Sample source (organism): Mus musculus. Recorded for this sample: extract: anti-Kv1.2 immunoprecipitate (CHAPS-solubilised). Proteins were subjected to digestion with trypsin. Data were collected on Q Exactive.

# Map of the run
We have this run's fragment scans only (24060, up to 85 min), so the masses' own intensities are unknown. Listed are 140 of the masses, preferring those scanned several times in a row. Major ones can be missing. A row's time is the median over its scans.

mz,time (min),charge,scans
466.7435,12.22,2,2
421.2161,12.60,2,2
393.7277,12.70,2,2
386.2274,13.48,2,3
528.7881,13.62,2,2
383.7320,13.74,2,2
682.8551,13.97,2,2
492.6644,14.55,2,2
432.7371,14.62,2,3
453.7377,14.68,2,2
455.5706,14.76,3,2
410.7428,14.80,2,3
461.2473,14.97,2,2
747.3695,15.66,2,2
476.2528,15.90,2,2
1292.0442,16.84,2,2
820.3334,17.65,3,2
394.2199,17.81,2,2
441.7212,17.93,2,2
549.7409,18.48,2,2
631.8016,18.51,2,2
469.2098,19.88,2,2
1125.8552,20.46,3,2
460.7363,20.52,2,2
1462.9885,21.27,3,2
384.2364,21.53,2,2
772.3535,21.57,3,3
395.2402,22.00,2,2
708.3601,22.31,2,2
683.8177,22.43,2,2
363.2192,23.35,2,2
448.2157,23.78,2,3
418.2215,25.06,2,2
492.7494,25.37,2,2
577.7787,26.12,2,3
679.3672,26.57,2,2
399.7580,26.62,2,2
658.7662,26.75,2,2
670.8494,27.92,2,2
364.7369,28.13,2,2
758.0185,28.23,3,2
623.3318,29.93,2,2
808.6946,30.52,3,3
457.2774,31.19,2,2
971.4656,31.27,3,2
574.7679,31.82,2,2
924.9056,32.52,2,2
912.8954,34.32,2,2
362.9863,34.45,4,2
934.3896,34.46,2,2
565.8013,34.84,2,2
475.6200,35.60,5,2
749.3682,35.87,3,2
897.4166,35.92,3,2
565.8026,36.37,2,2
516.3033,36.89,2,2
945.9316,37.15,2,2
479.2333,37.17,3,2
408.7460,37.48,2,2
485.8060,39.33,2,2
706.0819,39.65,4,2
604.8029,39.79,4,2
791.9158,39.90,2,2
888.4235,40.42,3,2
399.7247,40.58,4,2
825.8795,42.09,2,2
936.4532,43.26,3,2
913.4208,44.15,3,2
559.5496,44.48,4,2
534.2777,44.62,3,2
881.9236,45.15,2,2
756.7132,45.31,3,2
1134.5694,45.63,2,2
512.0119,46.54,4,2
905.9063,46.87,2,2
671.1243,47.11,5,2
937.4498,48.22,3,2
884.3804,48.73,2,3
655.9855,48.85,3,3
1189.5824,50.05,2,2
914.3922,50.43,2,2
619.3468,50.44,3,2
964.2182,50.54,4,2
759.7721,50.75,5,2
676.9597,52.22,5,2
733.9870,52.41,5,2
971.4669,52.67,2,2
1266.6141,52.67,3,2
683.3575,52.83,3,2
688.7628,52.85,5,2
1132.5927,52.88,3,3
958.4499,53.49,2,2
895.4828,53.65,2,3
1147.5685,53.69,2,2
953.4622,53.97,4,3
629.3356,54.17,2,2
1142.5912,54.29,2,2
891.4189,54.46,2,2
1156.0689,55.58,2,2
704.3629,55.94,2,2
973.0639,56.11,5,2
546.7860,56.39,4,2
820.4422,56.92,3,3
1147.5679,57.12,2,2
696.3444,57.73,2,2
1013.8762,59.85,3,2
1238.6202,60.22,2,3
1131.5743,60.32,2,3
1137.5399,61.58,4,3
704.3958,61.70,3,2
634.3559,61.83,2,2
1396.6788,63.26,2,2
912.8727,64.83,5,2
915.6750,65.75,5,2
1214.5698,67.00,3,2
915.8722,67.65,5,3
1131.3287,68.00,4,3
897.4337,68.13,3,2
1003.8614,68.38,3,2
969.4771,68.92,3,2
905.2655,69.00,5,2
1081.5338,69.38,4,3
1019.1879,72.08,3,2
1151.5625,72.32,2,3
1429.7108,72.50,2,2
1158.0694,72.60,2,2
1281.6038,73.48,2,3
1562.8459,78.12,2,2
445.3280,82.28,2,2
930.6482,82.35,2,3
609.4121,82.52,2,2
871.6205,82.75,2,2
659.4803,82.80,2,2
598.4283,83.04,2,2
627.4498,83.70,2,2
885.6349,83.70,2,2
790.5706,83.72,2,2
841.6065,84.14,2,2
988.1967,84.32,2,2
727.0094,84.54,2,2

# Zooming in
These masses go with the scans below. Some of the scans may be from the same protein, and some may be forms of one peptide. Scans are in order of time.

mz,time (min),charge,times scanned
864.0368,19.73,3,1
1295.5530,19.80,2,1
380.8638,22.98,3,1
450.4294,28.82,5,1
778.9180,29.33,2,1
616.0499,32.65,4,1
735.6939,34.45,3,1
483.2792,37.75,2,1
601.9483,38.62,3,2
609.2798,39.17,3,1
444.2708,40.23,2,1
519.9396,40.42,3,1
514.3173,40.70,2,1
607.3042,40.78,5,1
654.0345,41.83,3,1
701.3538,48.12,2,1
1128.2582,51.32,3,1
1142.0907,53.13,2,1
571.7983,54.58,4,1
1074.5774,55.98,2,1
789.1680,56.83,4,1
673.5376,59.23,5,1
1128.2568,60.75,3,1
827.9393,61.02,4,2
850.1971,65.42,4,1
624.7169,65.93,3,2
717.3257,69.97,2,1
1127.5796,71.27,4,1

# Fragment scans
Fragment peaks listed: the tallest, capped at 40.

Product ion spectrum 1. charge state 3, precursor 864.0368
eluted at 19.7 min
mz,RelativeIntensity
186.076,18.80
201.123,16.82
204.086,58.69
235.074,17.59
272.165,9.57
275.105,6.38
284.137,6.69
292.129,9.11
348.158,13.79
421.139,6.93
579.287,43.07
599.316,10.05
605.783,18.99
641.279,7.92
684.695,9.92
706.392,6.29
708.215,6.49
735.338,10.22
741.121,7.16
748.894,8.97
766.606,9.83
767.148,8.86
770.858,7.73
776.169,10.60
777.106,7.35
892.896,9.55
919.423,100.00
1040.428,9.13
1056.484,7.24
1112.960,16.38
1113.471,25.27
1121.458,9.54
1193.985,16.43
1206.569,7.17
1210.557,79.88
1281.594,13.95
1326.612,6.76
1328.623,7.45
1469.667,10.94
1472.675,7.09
Peptide candidates:
1. TVM(ox)SGENADEASTAPGHPQDGSYPR (fairly high, 90%)
Source protein: Potassium voltage-gated channel subfamily A member 1 (Kcna1, P16388)
Fragment annotation: 201.123 = b2, 235.074 = internal-M(ox)S, 348.158 = b3, 421.139 = internal-M(ox)SGE, 579.287 = y5, 605.783 = y11^2+, 735.338 = y14^2+, 770.858 = y15^2+, 892.896 = y17^2+, 919.423 = y8, 1056.484 = y9, 1113.471 = y22-17^2+, 1210.557 = y11, 1281.594 = y12, 1469.667 = y14

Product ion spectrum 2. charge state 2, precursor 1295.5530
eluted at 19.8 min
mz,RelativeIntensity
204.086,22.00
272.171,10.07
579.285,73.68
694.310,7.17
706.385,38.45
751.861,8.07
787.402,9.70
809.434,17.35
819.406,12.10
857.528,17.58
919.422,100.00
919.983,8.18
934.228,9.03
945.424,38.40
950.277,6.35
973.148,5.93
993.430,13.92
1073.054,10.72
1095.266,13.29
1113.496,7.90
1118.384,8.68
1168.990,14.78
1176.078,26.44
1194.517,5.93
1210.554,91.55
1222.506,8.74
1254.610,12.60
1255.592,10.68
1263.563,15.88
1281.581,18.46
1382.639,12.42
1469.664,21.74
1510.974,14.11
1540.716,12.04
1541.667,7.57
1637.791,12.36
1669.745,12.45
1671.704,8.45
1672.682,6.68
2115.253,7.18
The same neutral mass as scan 1, at another charge and at about the same time. Shared peaks include that scan's y5, y8, y11, y12 and y14.
Peptide candidates:
1. TVM(ox)SGENADEASTAPGHPQDGSYPR (fairly high, 90%)
Source protein: Potassium voltage-gated channel subfamily A member 1 (Kcna1, P16388)
Fragment annotation: 272.171 = y2, 579.285 = y5, 694.310 = y6, 919.422 = y8, 1113.496 = y10, 1210.554 = y11, 1263.563 = y12-18, 1281.581 = y12, 1382.639 = y13, 1469.664 = y14, 1540.716 = y15, 1669.745 = y16, 1671.704 = b17

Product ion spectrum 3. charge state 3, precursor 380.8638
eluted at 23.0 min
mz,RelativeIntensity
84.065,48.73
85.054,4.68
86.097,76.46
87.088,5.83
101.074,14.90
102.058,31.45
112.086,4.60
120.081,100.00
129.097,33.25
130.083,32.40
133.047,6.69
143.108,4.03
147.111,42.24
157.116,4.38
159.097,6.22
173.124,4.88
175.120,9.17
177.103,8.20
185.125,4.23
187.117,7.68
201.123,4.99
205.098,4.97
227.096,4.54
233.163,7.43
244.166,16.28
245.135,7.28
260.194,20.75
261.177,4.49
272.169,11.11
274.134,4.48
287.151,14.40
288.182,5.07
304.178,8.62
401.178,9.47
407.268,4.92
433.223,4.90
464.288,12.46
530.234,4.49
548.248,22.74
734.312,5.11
Peptide candidates:
1. FREDEGFIK (high, 99%)
Source protein: Potassium voltage-gated channel subfamily A member 1 (Kcna1, P16388) (or a close relative)
Fragment annotation: 86.097 = imm. L/I, 112.086 = imm. R-17, 120.081 = imm. F, 147.111 = y1, 177.103 = internal-GF-28, 205.098 = internal-GF, 260.194 = y2, 287.151 = b2-17, 304.178 = b2, 401.178 = internal-RED, 407.268 = y3, 433.223 = b3, 464.288 = y4, 530.234 = b4-18, 548.248 = b4, 734.312 = b6

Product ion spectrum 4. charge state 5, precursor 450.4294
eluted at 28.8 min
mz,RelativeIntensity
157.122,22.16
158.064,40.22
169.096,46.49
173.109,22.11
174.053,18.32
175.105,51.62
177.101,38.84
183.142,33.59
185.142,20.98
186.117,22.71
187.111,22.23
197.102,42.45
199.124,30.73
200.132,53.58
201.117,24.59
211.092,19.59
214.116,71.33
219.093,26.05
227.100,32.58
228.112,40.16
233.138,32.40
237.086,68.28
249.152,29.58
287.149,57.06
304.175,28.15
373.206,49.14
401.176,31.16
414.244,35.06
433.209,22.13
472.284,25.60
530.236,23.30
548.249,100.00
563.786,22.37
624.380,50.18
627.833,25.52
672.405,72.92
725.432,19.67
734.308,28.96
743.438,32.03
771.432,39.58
Against scan 3, the neutral mass is about 1107.54 Da heavier. The peaks in common include scan 3's b2, b4 and b6.
Peptide candidates:
1. FREDEGFIKEEERPLPEK (fairly high, 90%)
Source protein: Potassium voltage-gated channel subfamily A member 1 (Kcna1, P16388)
Fragment annotation: 287.149 = b2-17, 304.175 = b2, 373.206 = y3, 401.176 = internal-RED, 530.236 = b4-18, 548.249 = b4, 563.786 = y9^2+, 627.833 = y10^2+, 734.308 = b6

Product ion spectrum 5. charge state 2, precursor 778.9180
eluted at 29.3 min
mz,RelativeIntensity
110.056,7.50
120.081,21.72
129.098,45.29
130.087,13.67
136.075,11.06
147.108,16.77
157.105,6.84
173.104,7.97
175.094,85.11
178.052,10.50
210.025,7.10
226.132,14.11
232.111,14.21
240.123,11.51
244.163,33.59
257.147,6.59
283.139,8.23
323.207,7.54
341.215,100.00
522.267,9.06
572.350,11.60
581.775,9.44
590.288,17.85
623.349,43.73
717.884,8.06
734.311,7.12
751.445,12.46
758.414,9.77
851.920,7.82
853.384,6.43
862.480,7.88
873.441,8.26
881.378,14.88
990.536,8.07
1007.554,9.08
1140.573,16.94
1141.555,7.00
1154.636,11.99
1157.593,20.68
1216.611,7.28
Peptide candidates:
1. LSW(ox)FQQKPGQPPK (medium, 70%)
Fragment annotation: 120.081 = imm. F, 130.087 = y1-17, 244.163 = y2, 283.139 = internal-PGQ, 323.207 = y3-18, 341.215 = y3, 623.349 = y6, 751.445 = y7, 862.480 = y8-17, 990.536 = y9-17, 1007.554 = y9, 1154.636 = y10, 1216.611 = b10

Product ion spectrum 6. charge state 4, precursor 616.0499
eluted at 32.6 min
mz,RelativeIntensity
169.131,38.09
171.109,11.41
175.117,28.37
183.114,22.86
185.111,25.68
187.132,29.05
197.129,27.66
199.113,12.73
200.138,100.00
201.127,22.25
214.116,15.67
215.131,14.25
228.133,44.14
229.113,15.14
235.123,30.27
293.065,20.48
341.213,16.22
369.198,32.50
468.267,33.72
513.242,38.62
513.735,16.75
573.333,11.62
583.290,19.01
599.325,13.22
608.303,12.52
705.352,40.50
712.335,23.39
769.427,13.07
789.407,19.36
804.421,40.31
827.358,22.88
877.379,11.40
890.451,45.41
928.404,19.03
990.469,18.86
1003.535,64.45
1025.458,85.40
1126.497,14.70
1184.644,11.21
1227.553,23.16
Peptide candidates:
1. VPHLEEVM(ox)SPVTTPTDEDVGHR (high, 99%)
Source protein: Protein Aster-B (Gramd1b, Q80TI0)
Fragment annotation: 169.131 = a2, 175.117 = y1, 197.129 = b2, 215.131 = b4-18^2+, 369.198 = y3, 468.267 = y4, 583.290 = y5, 705.352 = b6, 712.335 = y6, 804.421 = b7, 827.358 = y7, 928.404 = y8, 1025.458 = y9, 1126.497 = y10, 1227.553 = y11

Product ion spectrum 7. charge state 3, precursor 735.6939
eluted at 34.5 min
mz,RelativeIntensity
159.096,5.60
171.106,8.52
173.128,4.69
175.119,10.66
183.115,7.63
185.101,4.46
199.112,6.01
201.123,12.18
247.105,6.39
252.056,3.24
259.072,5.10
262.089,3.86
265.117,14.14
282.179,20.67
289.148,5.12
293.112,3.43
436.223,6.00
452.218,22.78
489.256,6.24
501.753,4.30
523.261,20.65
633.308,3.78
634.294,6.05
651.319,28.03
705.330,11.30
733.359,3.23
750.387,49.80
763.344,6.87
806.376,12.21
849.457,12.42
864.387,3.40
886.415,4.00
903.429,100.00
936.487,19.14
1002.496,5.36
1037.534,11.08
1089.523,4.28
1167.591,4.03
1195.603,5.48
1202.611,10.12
Peptide candidates:
1. EYTC(cam)KVTQGTTSVVQSFNR (high, 99%)
Fragment annotation: 173.128 = internal-VT-28, 175.119 = y1, 201.123 = internal-VT, 265.117 = a2, 293.112 = b2, 523.261 = y4, 633.308 = y5-18, 634.294 = y5-17, 651.319 = y5, 733.359 = y6-17, 750.387 = y6, 763.344 = b6-18, 849.457 = y7, 864.387 = b7-18, 936.487 = y8, 1037.534 = y9, 1195.603 = y11

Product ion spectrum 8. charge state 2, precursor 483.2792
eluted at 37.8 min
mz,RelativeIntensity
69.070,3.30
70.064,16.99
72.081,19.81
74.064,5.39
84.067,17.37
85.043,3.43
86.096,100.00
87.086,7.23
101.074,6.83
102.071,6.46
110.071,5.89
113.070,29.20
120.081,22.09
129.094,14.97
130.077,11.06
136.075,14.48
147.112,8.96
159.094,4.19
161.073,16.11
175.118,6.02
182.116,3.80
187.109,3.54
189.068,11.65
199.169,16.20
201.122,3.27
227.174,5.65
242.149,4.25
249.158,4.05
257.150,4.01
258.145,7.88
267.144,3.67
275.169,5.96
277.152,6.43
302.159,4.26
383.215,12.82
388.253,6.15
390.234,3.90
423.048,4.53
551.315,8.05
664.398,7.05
Peptide candidates:
1. GMILYLQK (high, 99%)
Source protein: PH and SEC7 domain-containing protein 1 (Psd, Q5DTT2)
Fragment annotation: 86.096 = imm. L/I, 136.075 = imm. Y, 147.112 = y1, 161.073 = a2, 189.068 = b2, 227.174 = internal-IL, 242.149 = internal-LQ, 249.158 = internal-LY-28, 258.145 = y2-17, 275.169 = y2, 277.152 = internal-LY, 388.253 = y3, 390.234 = internal-ILY, 551.315 = y4, 664.398 = y5

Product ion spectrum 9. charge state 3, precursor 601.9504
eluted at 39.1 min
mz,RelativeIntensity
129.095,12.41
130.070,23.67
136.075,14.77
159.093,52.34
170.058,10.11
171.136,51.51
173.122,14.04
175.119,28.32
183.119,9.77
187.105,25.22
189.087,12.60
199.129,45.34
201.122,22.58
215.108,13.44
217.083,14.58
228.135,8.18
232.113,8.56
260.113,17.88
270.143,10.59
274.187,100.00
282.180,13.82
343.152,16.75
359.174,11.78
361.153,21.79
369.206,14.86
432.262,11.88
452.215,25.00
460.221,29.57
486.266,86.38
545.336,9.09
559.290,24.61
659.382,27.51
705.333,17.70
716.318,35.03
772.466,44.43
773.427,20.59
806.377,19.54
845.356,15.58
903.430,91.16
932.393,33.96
Peptide candidates:
1. VTC(cam)VVVDVSEDDPDVR (high, 99%)
Source protein: a variant or close relative of Ighg protein (Ighg, Q8R3H6)
Fragment annotation: 175.119 = y1, 201.122 = b2, 274.187 = y2, 359.174 = internal-C(cam)VV, 361.153 = b3, 460.221 = b4, 486.266 = y4, 559.290 = b5, 716.318 = y6, 845.356 = y7, 932.393 = y8

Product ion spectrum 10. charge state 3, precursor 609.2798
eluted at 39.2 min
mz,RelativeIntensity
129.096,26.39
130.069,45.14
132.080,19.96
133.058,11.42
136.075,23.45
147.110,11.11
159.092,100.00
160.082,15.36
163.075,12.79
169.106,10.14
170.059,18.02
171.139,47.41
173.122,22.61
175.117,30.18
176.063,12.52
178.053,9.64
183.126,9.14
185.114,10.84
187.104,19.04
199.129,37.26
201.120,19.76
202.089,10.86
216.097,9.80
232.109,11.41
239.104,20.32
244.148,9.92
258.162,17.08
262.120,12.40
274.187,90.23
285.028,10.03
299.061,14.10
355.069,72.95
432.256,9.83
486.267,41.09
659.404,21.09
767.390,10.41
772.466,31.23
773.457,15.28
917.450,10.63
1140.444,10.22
Peptide candidates:
1. VTC(cam)VVVDVSEDDPDVR with a sodium ion in place of a proton (+21.982 Da) (unlocalised) (low, 40%)
Source protein: a variant or close relative of Ighg protein (Ighg, Q8R3H6), if the peptide is right
Fragment annotation: 175.117 = y1, 201.120 = b2, 274.187 = y2, 486.267 = y4

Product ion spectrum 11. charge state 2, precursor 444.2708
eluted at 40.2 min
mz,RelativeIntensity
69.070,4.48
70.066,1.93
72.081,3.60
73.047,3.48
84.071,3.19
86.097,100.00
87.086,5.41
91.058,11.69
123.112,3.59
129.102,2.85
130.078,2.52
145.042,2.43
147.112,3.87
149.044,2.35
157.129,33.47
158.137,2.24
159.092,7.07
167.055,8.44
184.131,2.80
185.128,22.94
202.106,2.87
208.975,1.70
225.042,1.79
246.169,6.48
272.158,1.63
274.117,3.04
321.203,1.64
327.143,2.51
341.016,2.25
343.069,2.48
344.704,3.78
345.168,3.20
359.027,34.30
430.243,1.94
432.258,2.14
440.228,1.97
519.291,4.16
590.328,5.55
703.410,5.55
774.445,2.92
Peptide candidates:
1. AILASERK (fairly high, 85%)
Source protein: Major centromere autoantigen B (Cenpb, P27790)
Fragment annotation: 86.097 = imm. L/I, 129.102 = y1-18, 147.112 = y1, 185.128 = b2, 432.258 = y3, 519.291 = y4, 590.328 = y5, 703.410 = y6

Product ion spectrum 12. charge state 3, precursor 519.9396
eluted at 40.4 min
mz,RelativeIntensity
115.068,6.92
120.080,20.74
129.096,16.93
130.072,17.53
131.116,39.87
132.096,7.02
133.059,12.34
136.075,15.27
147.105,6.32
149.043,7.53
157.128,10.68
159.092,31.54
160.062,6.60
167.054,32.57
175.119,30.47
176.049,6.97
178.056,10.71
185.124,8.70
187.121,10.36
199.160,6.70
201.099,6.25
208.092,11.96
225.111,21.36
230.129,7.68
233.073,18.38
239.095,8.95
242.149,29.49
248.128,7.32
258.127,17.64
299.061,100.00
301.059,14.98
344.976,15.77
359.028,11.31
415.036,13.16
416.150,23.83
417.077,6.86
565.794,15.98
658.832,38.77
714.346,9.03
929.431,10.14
Peptide candidates:
1. LQWAIDEEELRR (fairly high, 90%)
Source protein: PH and SEC7 domain-containing protein 1 (Psd, Q5DTT2)
Fragment annotation: 159.092 = imm. W, 175.119 = y1, 242.149 = b2, 565.794 = y9^2+, 658.832 = y10^2+, 714.346 = y11-17^2+, 929.431 = y7-17

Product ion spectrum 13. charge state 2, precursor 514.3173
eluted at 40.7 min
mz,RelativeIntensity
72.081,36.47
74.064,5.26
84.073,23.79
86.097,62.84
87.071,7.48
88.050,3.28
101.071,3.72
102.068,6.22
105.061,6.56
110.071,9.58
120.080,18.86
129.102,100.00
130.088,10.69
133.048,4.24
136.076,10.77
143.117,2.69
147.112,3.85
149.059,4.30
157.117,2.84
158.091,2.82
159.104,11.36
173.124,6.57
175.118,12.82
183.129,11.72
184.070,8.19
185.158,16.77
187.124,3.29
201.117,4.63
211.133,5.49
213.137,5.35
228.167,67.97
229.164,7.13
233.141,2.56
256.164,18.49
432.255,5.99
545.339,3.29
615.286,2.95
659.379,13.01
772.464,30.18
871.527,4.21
Peptide candidates:
1. (cam)-VVINISGLR (fairly high, 85%)
Source protein: Potassium voltage-gated channel subfamily A member 1 (Kcna1, P16388) (or a close relative)
Fragment annotation: 72.081 = imm. V, 86.097 = imm. L/I, 129.102 = a1, 158.091 = y1-17, 175.118 = y1, 228.167 = a2, 256.164 = b2, 432.255 = y4, 545.339 = y5, 659.379 = y6, 772.464 = y7, 871.527 = y8

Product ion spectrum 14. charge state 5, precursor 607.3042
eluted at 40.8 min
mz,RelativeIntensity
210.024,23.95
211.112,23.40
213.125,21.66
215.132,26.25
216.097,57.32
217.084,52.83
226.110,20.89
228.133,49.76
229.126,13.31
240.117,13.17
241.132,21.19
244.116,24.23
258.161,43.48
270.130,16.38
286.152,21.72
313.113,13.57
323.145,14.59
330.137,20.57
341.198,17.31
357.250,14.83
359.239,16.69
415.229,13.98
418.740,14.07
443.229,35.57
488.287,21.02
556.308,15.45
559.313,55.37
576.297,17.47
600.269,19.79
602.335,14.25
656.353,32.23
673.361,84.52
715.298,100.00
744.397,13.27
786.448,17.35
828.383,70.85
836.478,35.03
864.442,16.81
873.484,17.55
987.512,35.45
Peptide candidates:
1. DRVNDDLISEFPDKFGSC(cam)VPHTTRPK with an M+2 precursor (low, 60%)
Source protein: Disks large homolog 1 (Dlg1, Q811D0), if the peptide is right
Fragment annotation: 418.740 = y7^2+, 576.297 = y15^3+, 600.269 = b5, 715.298 = b6, 828.383 = b7, 836.478 = y7

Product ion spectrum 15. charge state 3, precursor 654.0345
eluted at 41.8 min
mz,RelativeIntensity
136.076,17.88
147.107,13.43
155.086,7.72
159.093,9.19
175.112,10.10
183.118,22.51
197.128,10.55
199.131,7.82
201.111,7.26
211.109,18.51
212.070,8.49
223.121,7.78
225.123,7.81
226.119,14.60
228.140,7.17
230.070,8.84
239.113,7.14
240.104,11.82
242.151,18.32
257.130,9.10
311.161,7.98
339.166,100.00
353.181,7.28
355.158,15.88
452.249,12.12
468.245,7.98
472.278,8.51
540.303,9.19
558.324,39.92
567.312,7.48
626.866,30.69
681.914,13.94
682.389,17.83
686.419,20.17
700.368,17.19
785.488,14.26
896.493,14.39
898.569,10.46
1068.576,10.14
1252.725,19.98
Peptide candidates:
1. (pyro)-QVQLQQPGAELVKPGASVK (fairly high, 90%)
Source protein: Ig heavy chain V region 1-72 (Ighv1-72, P06328) (or a close relative)
Fragment annotation: 211.109 = b2, 226.119 = internal-QP, 242.151 = internal-QL, 339.166 = b3, 355.158 = internal-PGAE, 452.249 = b4, 468.245 = internal-PGAEL, 558.324 = y6, 567.312 = internal-PGAELV, 626.866 = y13^2+, 682.389 = y14-17^2+, 686.419 = y7, 785.488 = y8, 898.569 = y9, 1252.725 = y13

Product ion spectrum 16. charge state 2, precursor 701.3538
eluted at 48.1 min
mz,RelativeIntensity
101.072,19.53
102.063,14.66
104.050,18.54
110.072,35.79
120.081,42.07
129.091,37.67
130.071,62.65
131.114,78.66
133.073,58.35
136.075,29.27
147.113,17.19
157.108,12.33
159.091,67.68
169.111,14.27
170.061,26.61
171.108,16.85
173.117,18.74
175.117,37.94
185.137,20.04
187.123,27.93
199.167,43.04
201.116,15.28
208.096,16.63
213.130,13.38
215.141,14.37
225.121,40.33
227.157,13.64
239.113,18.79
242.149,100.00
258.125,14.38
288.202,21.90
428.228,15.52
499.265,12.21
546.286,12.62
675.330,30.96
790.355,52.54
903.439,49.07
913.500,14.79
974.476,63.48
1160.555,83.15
Peptide candidates:
1. LQWAIDEEELR (high, 99%)
Source protein: PH and SEC7 domain-containing protein 1 (Psd, Q5DTT2)
Fragment annotation: 101.072 = imm. Q, 157.108 = y1-18, 159.091 = imm. W, 175.117 = y1, 225.121 = b2-17, 242.149 = b2, 258.125 = internal-WA, 288.202 = y2, 428.228 = b3, 499.265 = b4, 546.286 = y4, 675.330 = y5, 790.355 = y6, 903.439 = y7, 974.476 = y8, 1160.555 = y9

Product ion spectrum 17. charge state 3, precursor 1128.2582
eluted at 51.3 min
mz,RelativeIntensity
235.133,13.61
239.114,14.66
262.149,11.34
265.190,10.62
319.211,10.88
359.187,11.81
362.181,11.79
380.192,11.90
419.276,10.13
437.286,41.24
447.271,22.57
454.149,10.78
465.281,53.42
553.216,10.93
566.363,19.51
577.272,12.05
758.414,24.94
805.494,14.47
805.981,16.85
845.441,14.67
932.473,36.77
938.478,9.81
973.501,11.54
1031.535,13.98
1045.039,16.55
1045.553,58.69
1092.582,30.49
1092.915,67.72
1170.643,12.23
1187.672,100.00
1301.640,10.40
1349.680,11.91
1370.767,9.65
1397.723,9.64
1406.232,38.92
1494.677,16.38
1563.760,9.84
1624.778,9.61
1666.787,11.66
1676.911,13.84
Peptide candidates: not identified

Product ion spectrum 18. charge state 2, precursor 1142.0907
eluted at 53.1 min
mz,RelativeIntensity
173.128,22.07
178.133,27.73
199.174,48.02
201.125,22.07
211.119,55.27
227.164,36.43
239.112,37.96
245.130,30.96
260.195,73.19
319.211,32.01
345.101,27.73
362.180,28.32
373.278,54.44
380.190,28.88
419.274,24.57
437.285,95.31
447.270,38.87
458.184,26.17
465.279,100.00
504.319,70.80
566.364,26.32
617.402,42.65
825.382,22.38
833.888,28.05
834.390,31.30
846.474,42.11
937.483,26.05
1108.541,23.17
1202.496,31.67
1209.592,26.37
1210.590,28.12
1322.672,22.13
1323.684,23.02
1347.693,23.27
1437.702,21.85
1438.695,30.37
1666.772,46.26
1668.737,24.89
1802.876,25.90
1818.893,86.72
Peptide candidates:
1. IITHPNFNGNTLDNDIMLIK (high, 99%)
Source protein: Trypsin (P00761, Sus scrofa), a common contaminant
Fragment annotation: 211.119 = internal-TH-28, 239.112 = internal-TH, 245.130 = internal-IM, 260.195 = y2, 345.101 = internal-DND, 373.278 = y3, 437.285 = a4, 447.270 = b4-18, 458.184 = internal-LDND, 465.279 = b4, 504.319 = y4, 617.402 = y5, 825.382 = b15-17^2+, 833.888 = b15^2+, 834.390 = b15^2+ isotope, 846.474 = y7, 937.483 = b8, 1108.541 = b10, 1209.592 = b11, 1210.590 = b11 isotope, 1322.672 = b12, 1323.684 = b12 isotope, 1437.702 = b13, 1438.695 = b13 isotope, 1666.772 = b15, 1818.893 = y16

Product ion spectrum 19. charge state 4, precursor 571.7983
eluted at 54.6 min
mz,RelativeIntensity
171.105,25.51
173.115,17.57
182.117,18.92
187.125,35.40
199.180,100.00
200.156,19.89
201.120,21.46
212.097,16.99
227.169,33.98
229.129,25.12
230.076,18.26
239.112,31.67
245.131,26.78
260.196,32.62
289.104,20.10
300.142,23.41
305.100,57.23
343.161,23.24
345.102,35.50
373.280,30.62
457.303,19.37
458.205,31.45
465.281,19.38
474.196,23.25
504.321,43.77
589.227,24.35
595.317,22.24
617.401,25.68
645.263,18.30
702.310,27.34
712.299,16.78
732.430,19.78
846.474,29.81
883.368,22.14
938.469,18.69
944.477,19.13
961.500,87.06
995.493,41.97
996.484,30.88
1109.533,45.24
Relative to scan 18, this peptide measures about 1.00 Da heavier. Recurring here: that scan's b4, y2, y3, y4, y5 and y7. Moved by the same mass: scan 18's b8 to 938.469, b10 to 1109.533.
Peptide candidates:
1. IITHPNFN(deam)GNTLDNDIMLIK (fairly high, 85%)
2. IITHPN(deam)FNGNTLDNDIMLIK (very low, 10%)
Positional isomers that this scan does not fully resolve.
Source protein: Trypsin (P00761, Sus scrofa), a common contaminant
Fragment annotation for the first candidate: 199.180 = a2, 230.076 = internal-DN, 239.112 = internal-TH, 245.131 = internal-IM, 260.196 = y2, 343.161 = internal-LDN, 345.102 = internal-DND, 373.280 = y3, 465.281 = b4, 474.196 = internal-PNFN(deam), 504.321 = y4, 617.401 = y5, 645.263 = internal-PNFN(deam)GN, 732.430 = y6, 846.474 = y7, 938.469 = b8, 944.477 = y8-17, 961.500 = y8, 995.493 = b9, 1109.533 = b10

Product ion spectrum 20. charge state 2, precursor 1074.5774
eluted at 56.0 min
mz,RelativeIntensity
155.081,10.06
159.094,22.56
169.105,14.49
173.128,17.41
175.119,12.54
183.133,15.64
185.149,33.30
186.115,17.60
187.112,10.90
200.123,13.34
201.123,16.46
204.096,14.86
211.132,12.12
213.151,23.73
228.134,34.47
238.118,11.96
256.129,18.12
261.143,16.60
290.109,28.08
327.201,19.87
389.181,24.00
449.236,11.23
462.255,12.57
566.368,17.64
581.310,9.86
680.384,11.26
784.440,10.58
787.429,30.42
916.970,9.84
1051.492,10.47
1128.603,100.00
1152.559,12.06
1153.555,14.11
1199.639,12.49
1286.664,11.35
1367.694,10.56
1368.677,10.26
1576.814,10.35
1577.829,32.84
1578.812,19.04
Peptide candidates:
1. INVVAAM(ox)FSAPPFPAAVSSQK (fairly high, 90%)
Source protein: PH and SEC7 domain-containing protein 1 (Psd, Q5DTT2)
Fragment annotation: 228.134 = b2, 238.118 = internal-SAP-18, 256.129 = internal-SAP, 327.201 = b3, 449.236 = y4, 581.310 = internal-PPFPAA, 787.429 = y8, 1128.603 = y11, 1199.639 = y12, 1286.664 = y13

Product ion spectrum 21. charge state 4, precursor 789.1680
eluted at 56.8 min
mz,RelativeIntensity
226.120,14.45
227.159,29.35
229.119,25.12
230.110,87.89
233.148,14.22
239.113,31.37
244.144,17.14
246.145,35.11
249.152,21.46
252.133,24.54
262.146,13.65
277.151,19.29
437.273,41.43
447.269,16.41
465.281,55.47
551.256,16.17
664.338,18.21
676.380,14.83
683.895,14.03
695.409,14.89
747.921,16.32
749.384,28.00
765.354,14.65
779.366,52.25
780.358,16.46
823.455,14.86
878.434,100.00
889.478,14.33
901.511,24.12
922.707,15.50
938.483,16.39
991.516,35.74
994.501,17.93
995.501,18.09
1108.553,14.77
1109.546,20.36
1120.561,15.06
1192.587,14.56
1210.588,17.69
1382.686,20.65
Peptide candidates:
1. IITHPNFNGNTLDNDIMLIKLSSPATLNS (low, 60%)
Source protein: Trypsin (P00761, Sus scrofa), a common contaminant, if the peptide is right
Fragment annotation: 233.148 = b4^2+, 447.269 = b4-18, 465.281 = b4, 676.380 = b6, 823.455 = b7, 889.478 = y9, 994.501 = b9, 995.501 = b9 isotope, 1108.553 = b10, 1192.587 = b11-17

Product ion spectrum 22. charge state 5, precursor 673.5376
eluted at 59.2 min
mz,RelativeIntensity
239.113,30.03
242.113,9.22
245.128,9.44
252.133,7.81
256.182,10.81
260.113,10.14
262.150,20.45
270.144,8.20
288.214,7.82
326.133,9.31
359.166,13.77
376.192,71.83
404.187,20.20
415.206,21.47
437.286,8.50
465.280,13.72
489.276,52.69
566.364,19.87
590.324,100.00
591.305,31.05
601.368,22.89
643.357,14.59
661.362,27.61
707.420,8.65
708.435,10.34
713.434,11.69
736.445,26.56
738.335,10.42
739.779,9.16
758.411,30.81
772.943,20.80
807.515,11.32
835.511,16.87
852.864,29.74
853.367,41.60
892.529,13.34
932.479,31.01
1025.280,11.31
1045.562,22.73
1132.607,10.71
Peptide candidates:
1. IITHPNFNGNTLDNDIM(ox)LIKLSSPATLNSR and a calcium ion in place of two protons (+37.947 Da), position not fixed by the fragments (low, 40%)
Source protein: Trypsin (P00761, Sus scrofa), a common contaminant, if the peptide is right
Fragment annotation: 239.113 = internal-TH, 252.133 = internal-PAT-18, 262.150 = y2, 270.144 = internal-PAT, 359.166 = y3-17, 376.192 = y3, 437.286 = a4, 465.280 = b4, 489.276 = y4, 590.324 = y5, 643.357 = y6-18, 661.362 = y6, 738.335 = b13^2+, 758.411 = y7, 852.864 = b15^2+, 853.367 = b15^2+ isotope, 932.479 = y9, 1045.562 = y10

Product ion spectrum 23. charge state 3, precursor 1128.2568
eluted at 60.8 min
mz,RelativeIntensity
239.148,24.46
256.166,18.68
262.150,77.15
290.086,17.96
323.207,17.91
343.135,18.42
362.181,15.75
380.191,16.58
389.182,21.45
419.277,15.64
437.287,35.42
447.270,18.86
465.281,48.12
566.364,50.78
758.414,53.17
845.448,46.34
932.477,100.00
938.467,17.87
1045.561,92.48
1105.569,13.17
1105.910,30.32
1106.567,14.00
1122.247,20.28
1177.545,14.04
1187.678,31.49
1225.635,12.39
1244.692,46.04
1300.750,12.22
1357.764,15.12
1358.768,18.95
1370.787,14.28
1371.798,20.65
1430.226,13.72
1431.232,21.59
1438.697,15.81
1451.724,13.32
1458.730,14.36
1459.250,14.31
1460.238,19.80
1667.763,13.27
Peptide candidates:
1. IITHPNFNGNTLD(cam)NDIM(ox)LIKLSSPATLNSR (very low, 15%)
2. IITHPNFNGNTLDND(cam)IM(ox)LIKLSSPATLNSR (very low, 15%)
3. IITHPNFNGNTLDNDIM(ox)LIK(cam)LSSPATLNSR (very low, 10%)
Positional isomers that this scan does not fully resolve.
Source protein: Trypsin (P00761, Sus scrofa), a common contaminant, if the peptide is right
Fragment annotation for the first candidate: 262.150 = y2, 437.287 = a4, 447.270 = b4-18, 465.281 = b4, 758.414 = y7, 845.448 = y8, 932.477 = y9, 1045.561 = y10, 1122.247 = precursor-18^3+

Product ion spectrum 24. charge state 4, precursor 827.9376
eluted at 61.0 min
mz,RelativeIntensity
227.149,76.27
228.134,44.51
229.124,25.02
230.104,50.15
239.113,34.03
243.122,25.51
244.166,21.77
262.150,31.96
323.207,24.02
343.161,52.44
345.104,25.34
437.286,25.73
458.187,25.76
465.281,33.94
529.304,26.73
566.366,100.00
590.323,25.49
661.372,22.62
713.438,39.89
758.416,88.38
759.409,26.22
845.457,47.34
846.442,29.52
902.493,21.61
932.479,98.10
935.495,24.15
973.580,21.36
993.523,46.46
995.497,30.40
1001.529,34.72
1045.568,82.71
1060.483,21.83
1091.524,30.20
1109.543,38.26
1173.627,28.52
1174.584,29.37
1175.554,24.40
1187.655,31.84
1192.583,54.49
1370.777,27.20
Peptide candidates:
1. IITHPNFN(-nh3)GNTLDNDIM(ox)LIKLSSPATLNSR (very low, 10%)
2. IITHPN(-nh3)FNGNTLDNDIM(ox)LIKLSSPATLNSR (very low, 10%)
3. IITHPNFNGN(-nh3)TLDNDIM(ox)LIKLSSPATLNSR (very low, 10%)
Positional isomers that this scan does not fully resolve.
Source protein: Trypsin (P00761, Sus scrofa), a common contaminant, if the peptide is right
Fragment annotation for the first candidate: 262.150 = y2, 343.161 = internal-LDN, 345.104 = internal-DND, 437.286 = a4, 458.187 = internal-LDND, 465.281 = b4, 590.323 = y5, 661.372 = y6, 758.416 = y7, 845.457 = y8, 932.479 = y9, 993.523 = y18-18^2+, 1045.568 = y10, 1091.524 = b10, 1174.584 = b11-18, 1175.554 = b11-17, 1192.583 = b11

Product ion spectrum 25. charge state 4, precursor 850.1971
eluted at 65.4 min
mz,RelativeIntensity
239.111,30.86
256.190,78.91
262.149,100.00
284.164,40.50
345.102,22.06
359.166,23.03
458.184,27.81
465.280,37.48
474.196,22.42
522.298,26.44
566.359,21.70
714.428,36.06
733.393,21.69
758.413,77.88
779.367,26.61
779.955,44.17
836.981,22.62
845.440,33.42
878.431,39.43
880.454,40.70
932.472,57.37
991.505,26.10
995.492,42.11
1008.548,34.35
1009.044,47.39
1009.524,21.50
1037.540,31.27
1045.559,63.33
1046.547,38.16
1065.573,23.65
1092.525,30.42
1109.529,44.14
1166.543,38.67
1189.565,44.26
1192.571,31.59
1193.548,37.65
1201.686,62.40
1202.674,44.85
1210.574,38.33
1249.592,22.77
Peptide candidates:
1. IITHPNFNGNTLDNDIM(ox)LIK(lac)LSSPATLNSR (low, 40%)
Source protein: Trypsin (P00761, Sus scrofa), a common contaminant, if the peptide is right
Fragment annotation: 262.149 = y2, 345.102 = internal-DND, 359.166 = y3-17, 458.184 = internal-LDND, 465.280 = b4, 758.413 = y7, 845.440 = y8, 932.472 = y9, 1045.559 = y10, 1192.571 = b11-17

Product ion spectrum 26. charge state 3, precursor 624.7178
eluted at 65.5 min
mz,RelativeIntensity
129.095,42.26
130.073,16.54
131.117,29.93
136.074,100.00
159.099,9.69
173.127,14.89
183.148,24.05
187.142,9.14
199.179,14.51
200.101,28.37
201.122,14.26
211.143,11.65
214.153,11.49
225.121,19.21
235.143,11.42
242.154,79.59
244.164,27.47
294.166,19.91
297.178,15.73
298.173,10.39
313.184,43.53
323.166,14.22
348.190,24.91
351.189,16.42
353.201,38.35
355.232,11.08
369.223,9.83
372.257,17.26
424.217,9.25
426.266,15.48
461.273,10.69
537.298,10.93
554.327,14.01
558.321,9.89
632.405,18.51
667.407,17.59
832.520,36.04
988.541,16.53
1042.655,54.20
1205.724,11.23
Peptide candidates:
1. LQIAQLYPISIFIKPK (high, 99%)
Source protein: Disks large homolog 1 (Dlg1, Q811D0)
Fragment annotation: 136.074 = imm. Y, 173.127 = internal-IS-28, 183.148 = internal-PI-28, 200.101 = internal-AQ, 201.122 = internal-IS, 211.143 = internal-PI, 214.153 = a2, 225.121 = b2-17, 244.164 = y2, 298.173 = internal-PIS, 313.184 = internal-QIA, 348.190 = internal-SIF, 355.232 = b3, 372.257 = y3, 426.266 = b4, 461.273 = internal-ISIF, 537.298 = b5-17, 554.327 = b5, 558.321 = internal-PISIF, 632.405 = y5, 667.407 = b6, 832.520 = y7, 1042.655 = y9, 1205.724 = y10

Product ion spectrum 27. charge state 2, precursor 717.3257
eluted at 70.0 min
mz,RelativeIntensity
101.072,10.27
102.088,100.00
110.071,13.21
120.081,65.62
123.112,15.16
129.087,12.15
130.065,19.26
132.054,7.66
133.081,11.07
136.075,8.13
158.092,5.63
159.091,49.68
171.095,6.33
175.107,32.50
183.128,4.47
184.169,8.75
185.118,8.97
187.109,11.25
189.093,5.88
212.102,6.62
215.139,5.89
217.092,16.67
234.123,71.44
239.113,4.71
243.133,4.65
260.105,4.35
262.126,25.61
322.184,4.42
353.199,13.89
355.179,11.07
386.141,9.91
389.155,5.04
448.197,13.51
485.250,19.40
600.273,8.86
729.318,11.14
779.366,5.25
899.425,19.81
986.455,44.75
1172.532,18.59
Peptide candidates:
1. NFWSGLEDYFR (high, 99%)
Source protein: Protein Aster-B (Gramd1b, Q80TI0)
Fragment annotation: 120.081 = imm. F, 136.075 = imm. Y, 158.092 = y1-17, 159.091 = imm. W, 215.139 = internal-LE-28, 234.123 = a2, 243.133 = internal-LE, 322.184 = y2, 448.197 = b3, 485.250 = y3, 600.273 = y4, 729.318 = y5, 899.425 = y7, 986.455 = y8, 1172.532 = y9

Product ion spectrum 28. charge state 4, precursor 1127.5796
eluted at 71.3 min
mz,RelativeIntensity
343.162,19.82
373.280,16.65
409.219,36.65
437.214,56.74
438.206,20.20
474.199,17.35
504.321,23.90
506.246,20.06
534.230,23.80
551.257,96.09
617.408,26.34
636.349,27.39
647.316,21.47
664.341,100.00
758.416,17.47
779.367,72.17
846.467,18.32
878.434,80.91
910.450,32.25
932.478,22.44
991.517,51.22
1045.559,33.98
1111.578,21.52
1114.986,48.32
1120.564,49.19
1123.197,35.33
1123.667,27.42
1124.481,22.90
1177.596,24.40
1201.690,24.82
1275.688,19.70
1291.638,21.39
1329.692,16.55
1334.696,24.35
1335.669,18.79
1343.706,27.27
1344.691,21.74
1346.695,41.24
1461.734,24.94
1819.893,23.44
Peptide candidates:
1. LGEHNIDVLEGNEQFINAAKIITH(ox)P(ox)NFNGNTLDNDIMLIK (low, 40%)
Source protein: Trypsin (P00761, Sus scrofa), a common contaminant, if the peptide is right
Fragment annotation: 343.162 = internal-NID, 373.280 = y3, 409.219 = a4, 437.214 = b4, 474.199 = internal-NDIM, 504.321 = y4, 534.230 = b5-17, 551.257 = b5, 617.408 = y5, 636.349 = a6, 647.316 = b6-17, 664.341 = b6, 779.367 = b7, 846.467 = y7, 878.434 = b8, 991.517 = b9, 1120.564 = b10, 1177.596 = b11, 1291.638 = b12, 1346.695 = y12

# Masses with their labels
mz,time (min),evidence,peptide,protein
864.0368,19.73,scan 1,TVM(ox)SGENADEASTAPGHPQDGSYPR,Kcna1
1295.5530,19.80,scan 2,TVM(ox)SGENADEASTAPGHPQDGSYPR,Kcna1
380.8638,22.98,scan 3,FREDEGFIK,Kcna1 (or a close relative)
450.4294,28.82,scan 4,FREDEGFIKEEERPLPEK,Kcna1
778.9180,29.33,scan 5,LSW(ox)FQQKPGQPPK (uncertain),-
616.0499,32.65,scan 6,VPHLEEVM(ox)SPVTTPTDEDVGHR,Gramd1b
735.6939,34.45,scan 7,EYTC(cam)KVTQGTTSVVQSFNR,-
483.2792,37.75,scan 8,GMILYLQK,Psd
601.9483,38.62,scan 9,VTC(cam)VVVDVSEDDPDVR,a variant or close relative of Ighg
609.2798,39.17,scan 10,"VTC(cam)VVVDVSEDDPDVR, carrying a sodium ion in place of a proton (+21.982 Da) at an undetermined site (only a guess)","a variant or close relative of Ighg, if the peptide is right"
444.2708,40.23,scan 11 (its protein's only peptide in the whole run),AILASERK,Cenpb (rests on one peptide)
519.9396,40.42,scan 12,LQWAIDEEELRR,Psd
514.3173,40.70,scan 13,(cam)-VVINISGLR,Kcna1 (or a close relative)
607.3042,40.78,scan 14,DRVNDDLISEFPDKFGSC(cam)VPHTTRPK with an M+2 precursor (uncertain),"Dlg1, if the peptide is right"
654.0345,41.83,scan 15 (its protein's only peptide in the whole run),(pyro)-QVQLQQPGAELVKPGASVK,Ighv1-72 (or a close relative) (rests on one peptide)
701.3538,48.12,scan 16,LQWAIDEEELR,Psd
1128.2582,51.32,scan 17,unassigned,-
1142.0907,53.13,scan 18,IITHPNFNGNTLDNDIMLIK,"Trypsin (P00761) of Sus scrofa, a contaminant"
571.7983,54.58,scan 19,IITHPNFN(deam)GNTLDNDIMLIK (site uncertain),"Trypsin (P00761) of Sus scrofa, a contaminant"
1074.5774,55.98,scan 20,INVVAAM(ox)FSAPPFPAAVSSQK,Psd
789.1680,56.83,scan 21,IITHPNFNGNTLDNDIMLIKLSSPATLNS (uncertain),"Trypsin (P00761) of Sus scrofa, a contaminant, if the peptide is right"
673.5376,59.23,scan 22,"IITHPNFNGNTLDNDIM(ox)LIKLSSPATLNSR, carrying a calcium ion in place of two protons (+37.947 Da) at an undetermined site (only a guess)","Trypsin (P00761) of Sus scrofa, a contaminant, if the peptide is right"
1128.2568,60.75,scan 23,IITHPNFNGNTLD(cam)NDIM(ox)LIKLSSPATLNSR (only a guess),"Trypsin (P00761) of Sus scrofa, a contaminant, if the peptide is right"
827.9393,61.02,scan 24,IITHPNFN(-nh3)GNTLDNDIM(ox)LIKLSSPATLNSR (only a guess),"Trypsin (P00761) of Sus scrofa, a contaminant, if the peptide is right"
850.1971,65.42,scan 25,IITHPNFNGNTLDNDIM(ox)LIK(lac)LSSPATLNSR (only a guess),"Trypsin (P00761) of Sus scrofa, a contaminant, if the peptide is right"
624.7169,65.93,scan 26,LQIAQLYPISIFIKPK,Dlg1
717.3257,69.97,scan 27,NFWSGLEDYFR,Gramd1b
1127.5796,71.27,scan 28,LGEHNIDVLEGNEQFINAAKIITH(ox)P(ox)NFNGNTLDNDIMLIK (only a guess),"Trypsin (P00761) of Sus scrofa, a contaminant, if the peptide is right"

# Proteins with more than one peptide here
- Scans 1, 2, 3, 4 and 13: 4 peptides of Potassium voltage-gated channel subfamily A member 1 (Kcna1, P16388). These scans cover residues 2-26, 39-47 and 130-147 of its 495 residues. 2 of the peptides could also come from a close relative.
- Scans 6 and 27: 2 peptides of Protein Aster-B (Gramd1b, Q80TI0). These scans cover residues 519-529 and 573-594 of its 738 residues.
- Scans 8, 12, 16 and 20: 4 peptides of PH and SEC7 domain-containing protein 1 (Psd, Q5DTT2). These scans cover residues 708-719, 792-799 and 864-884 of its 1024 residues.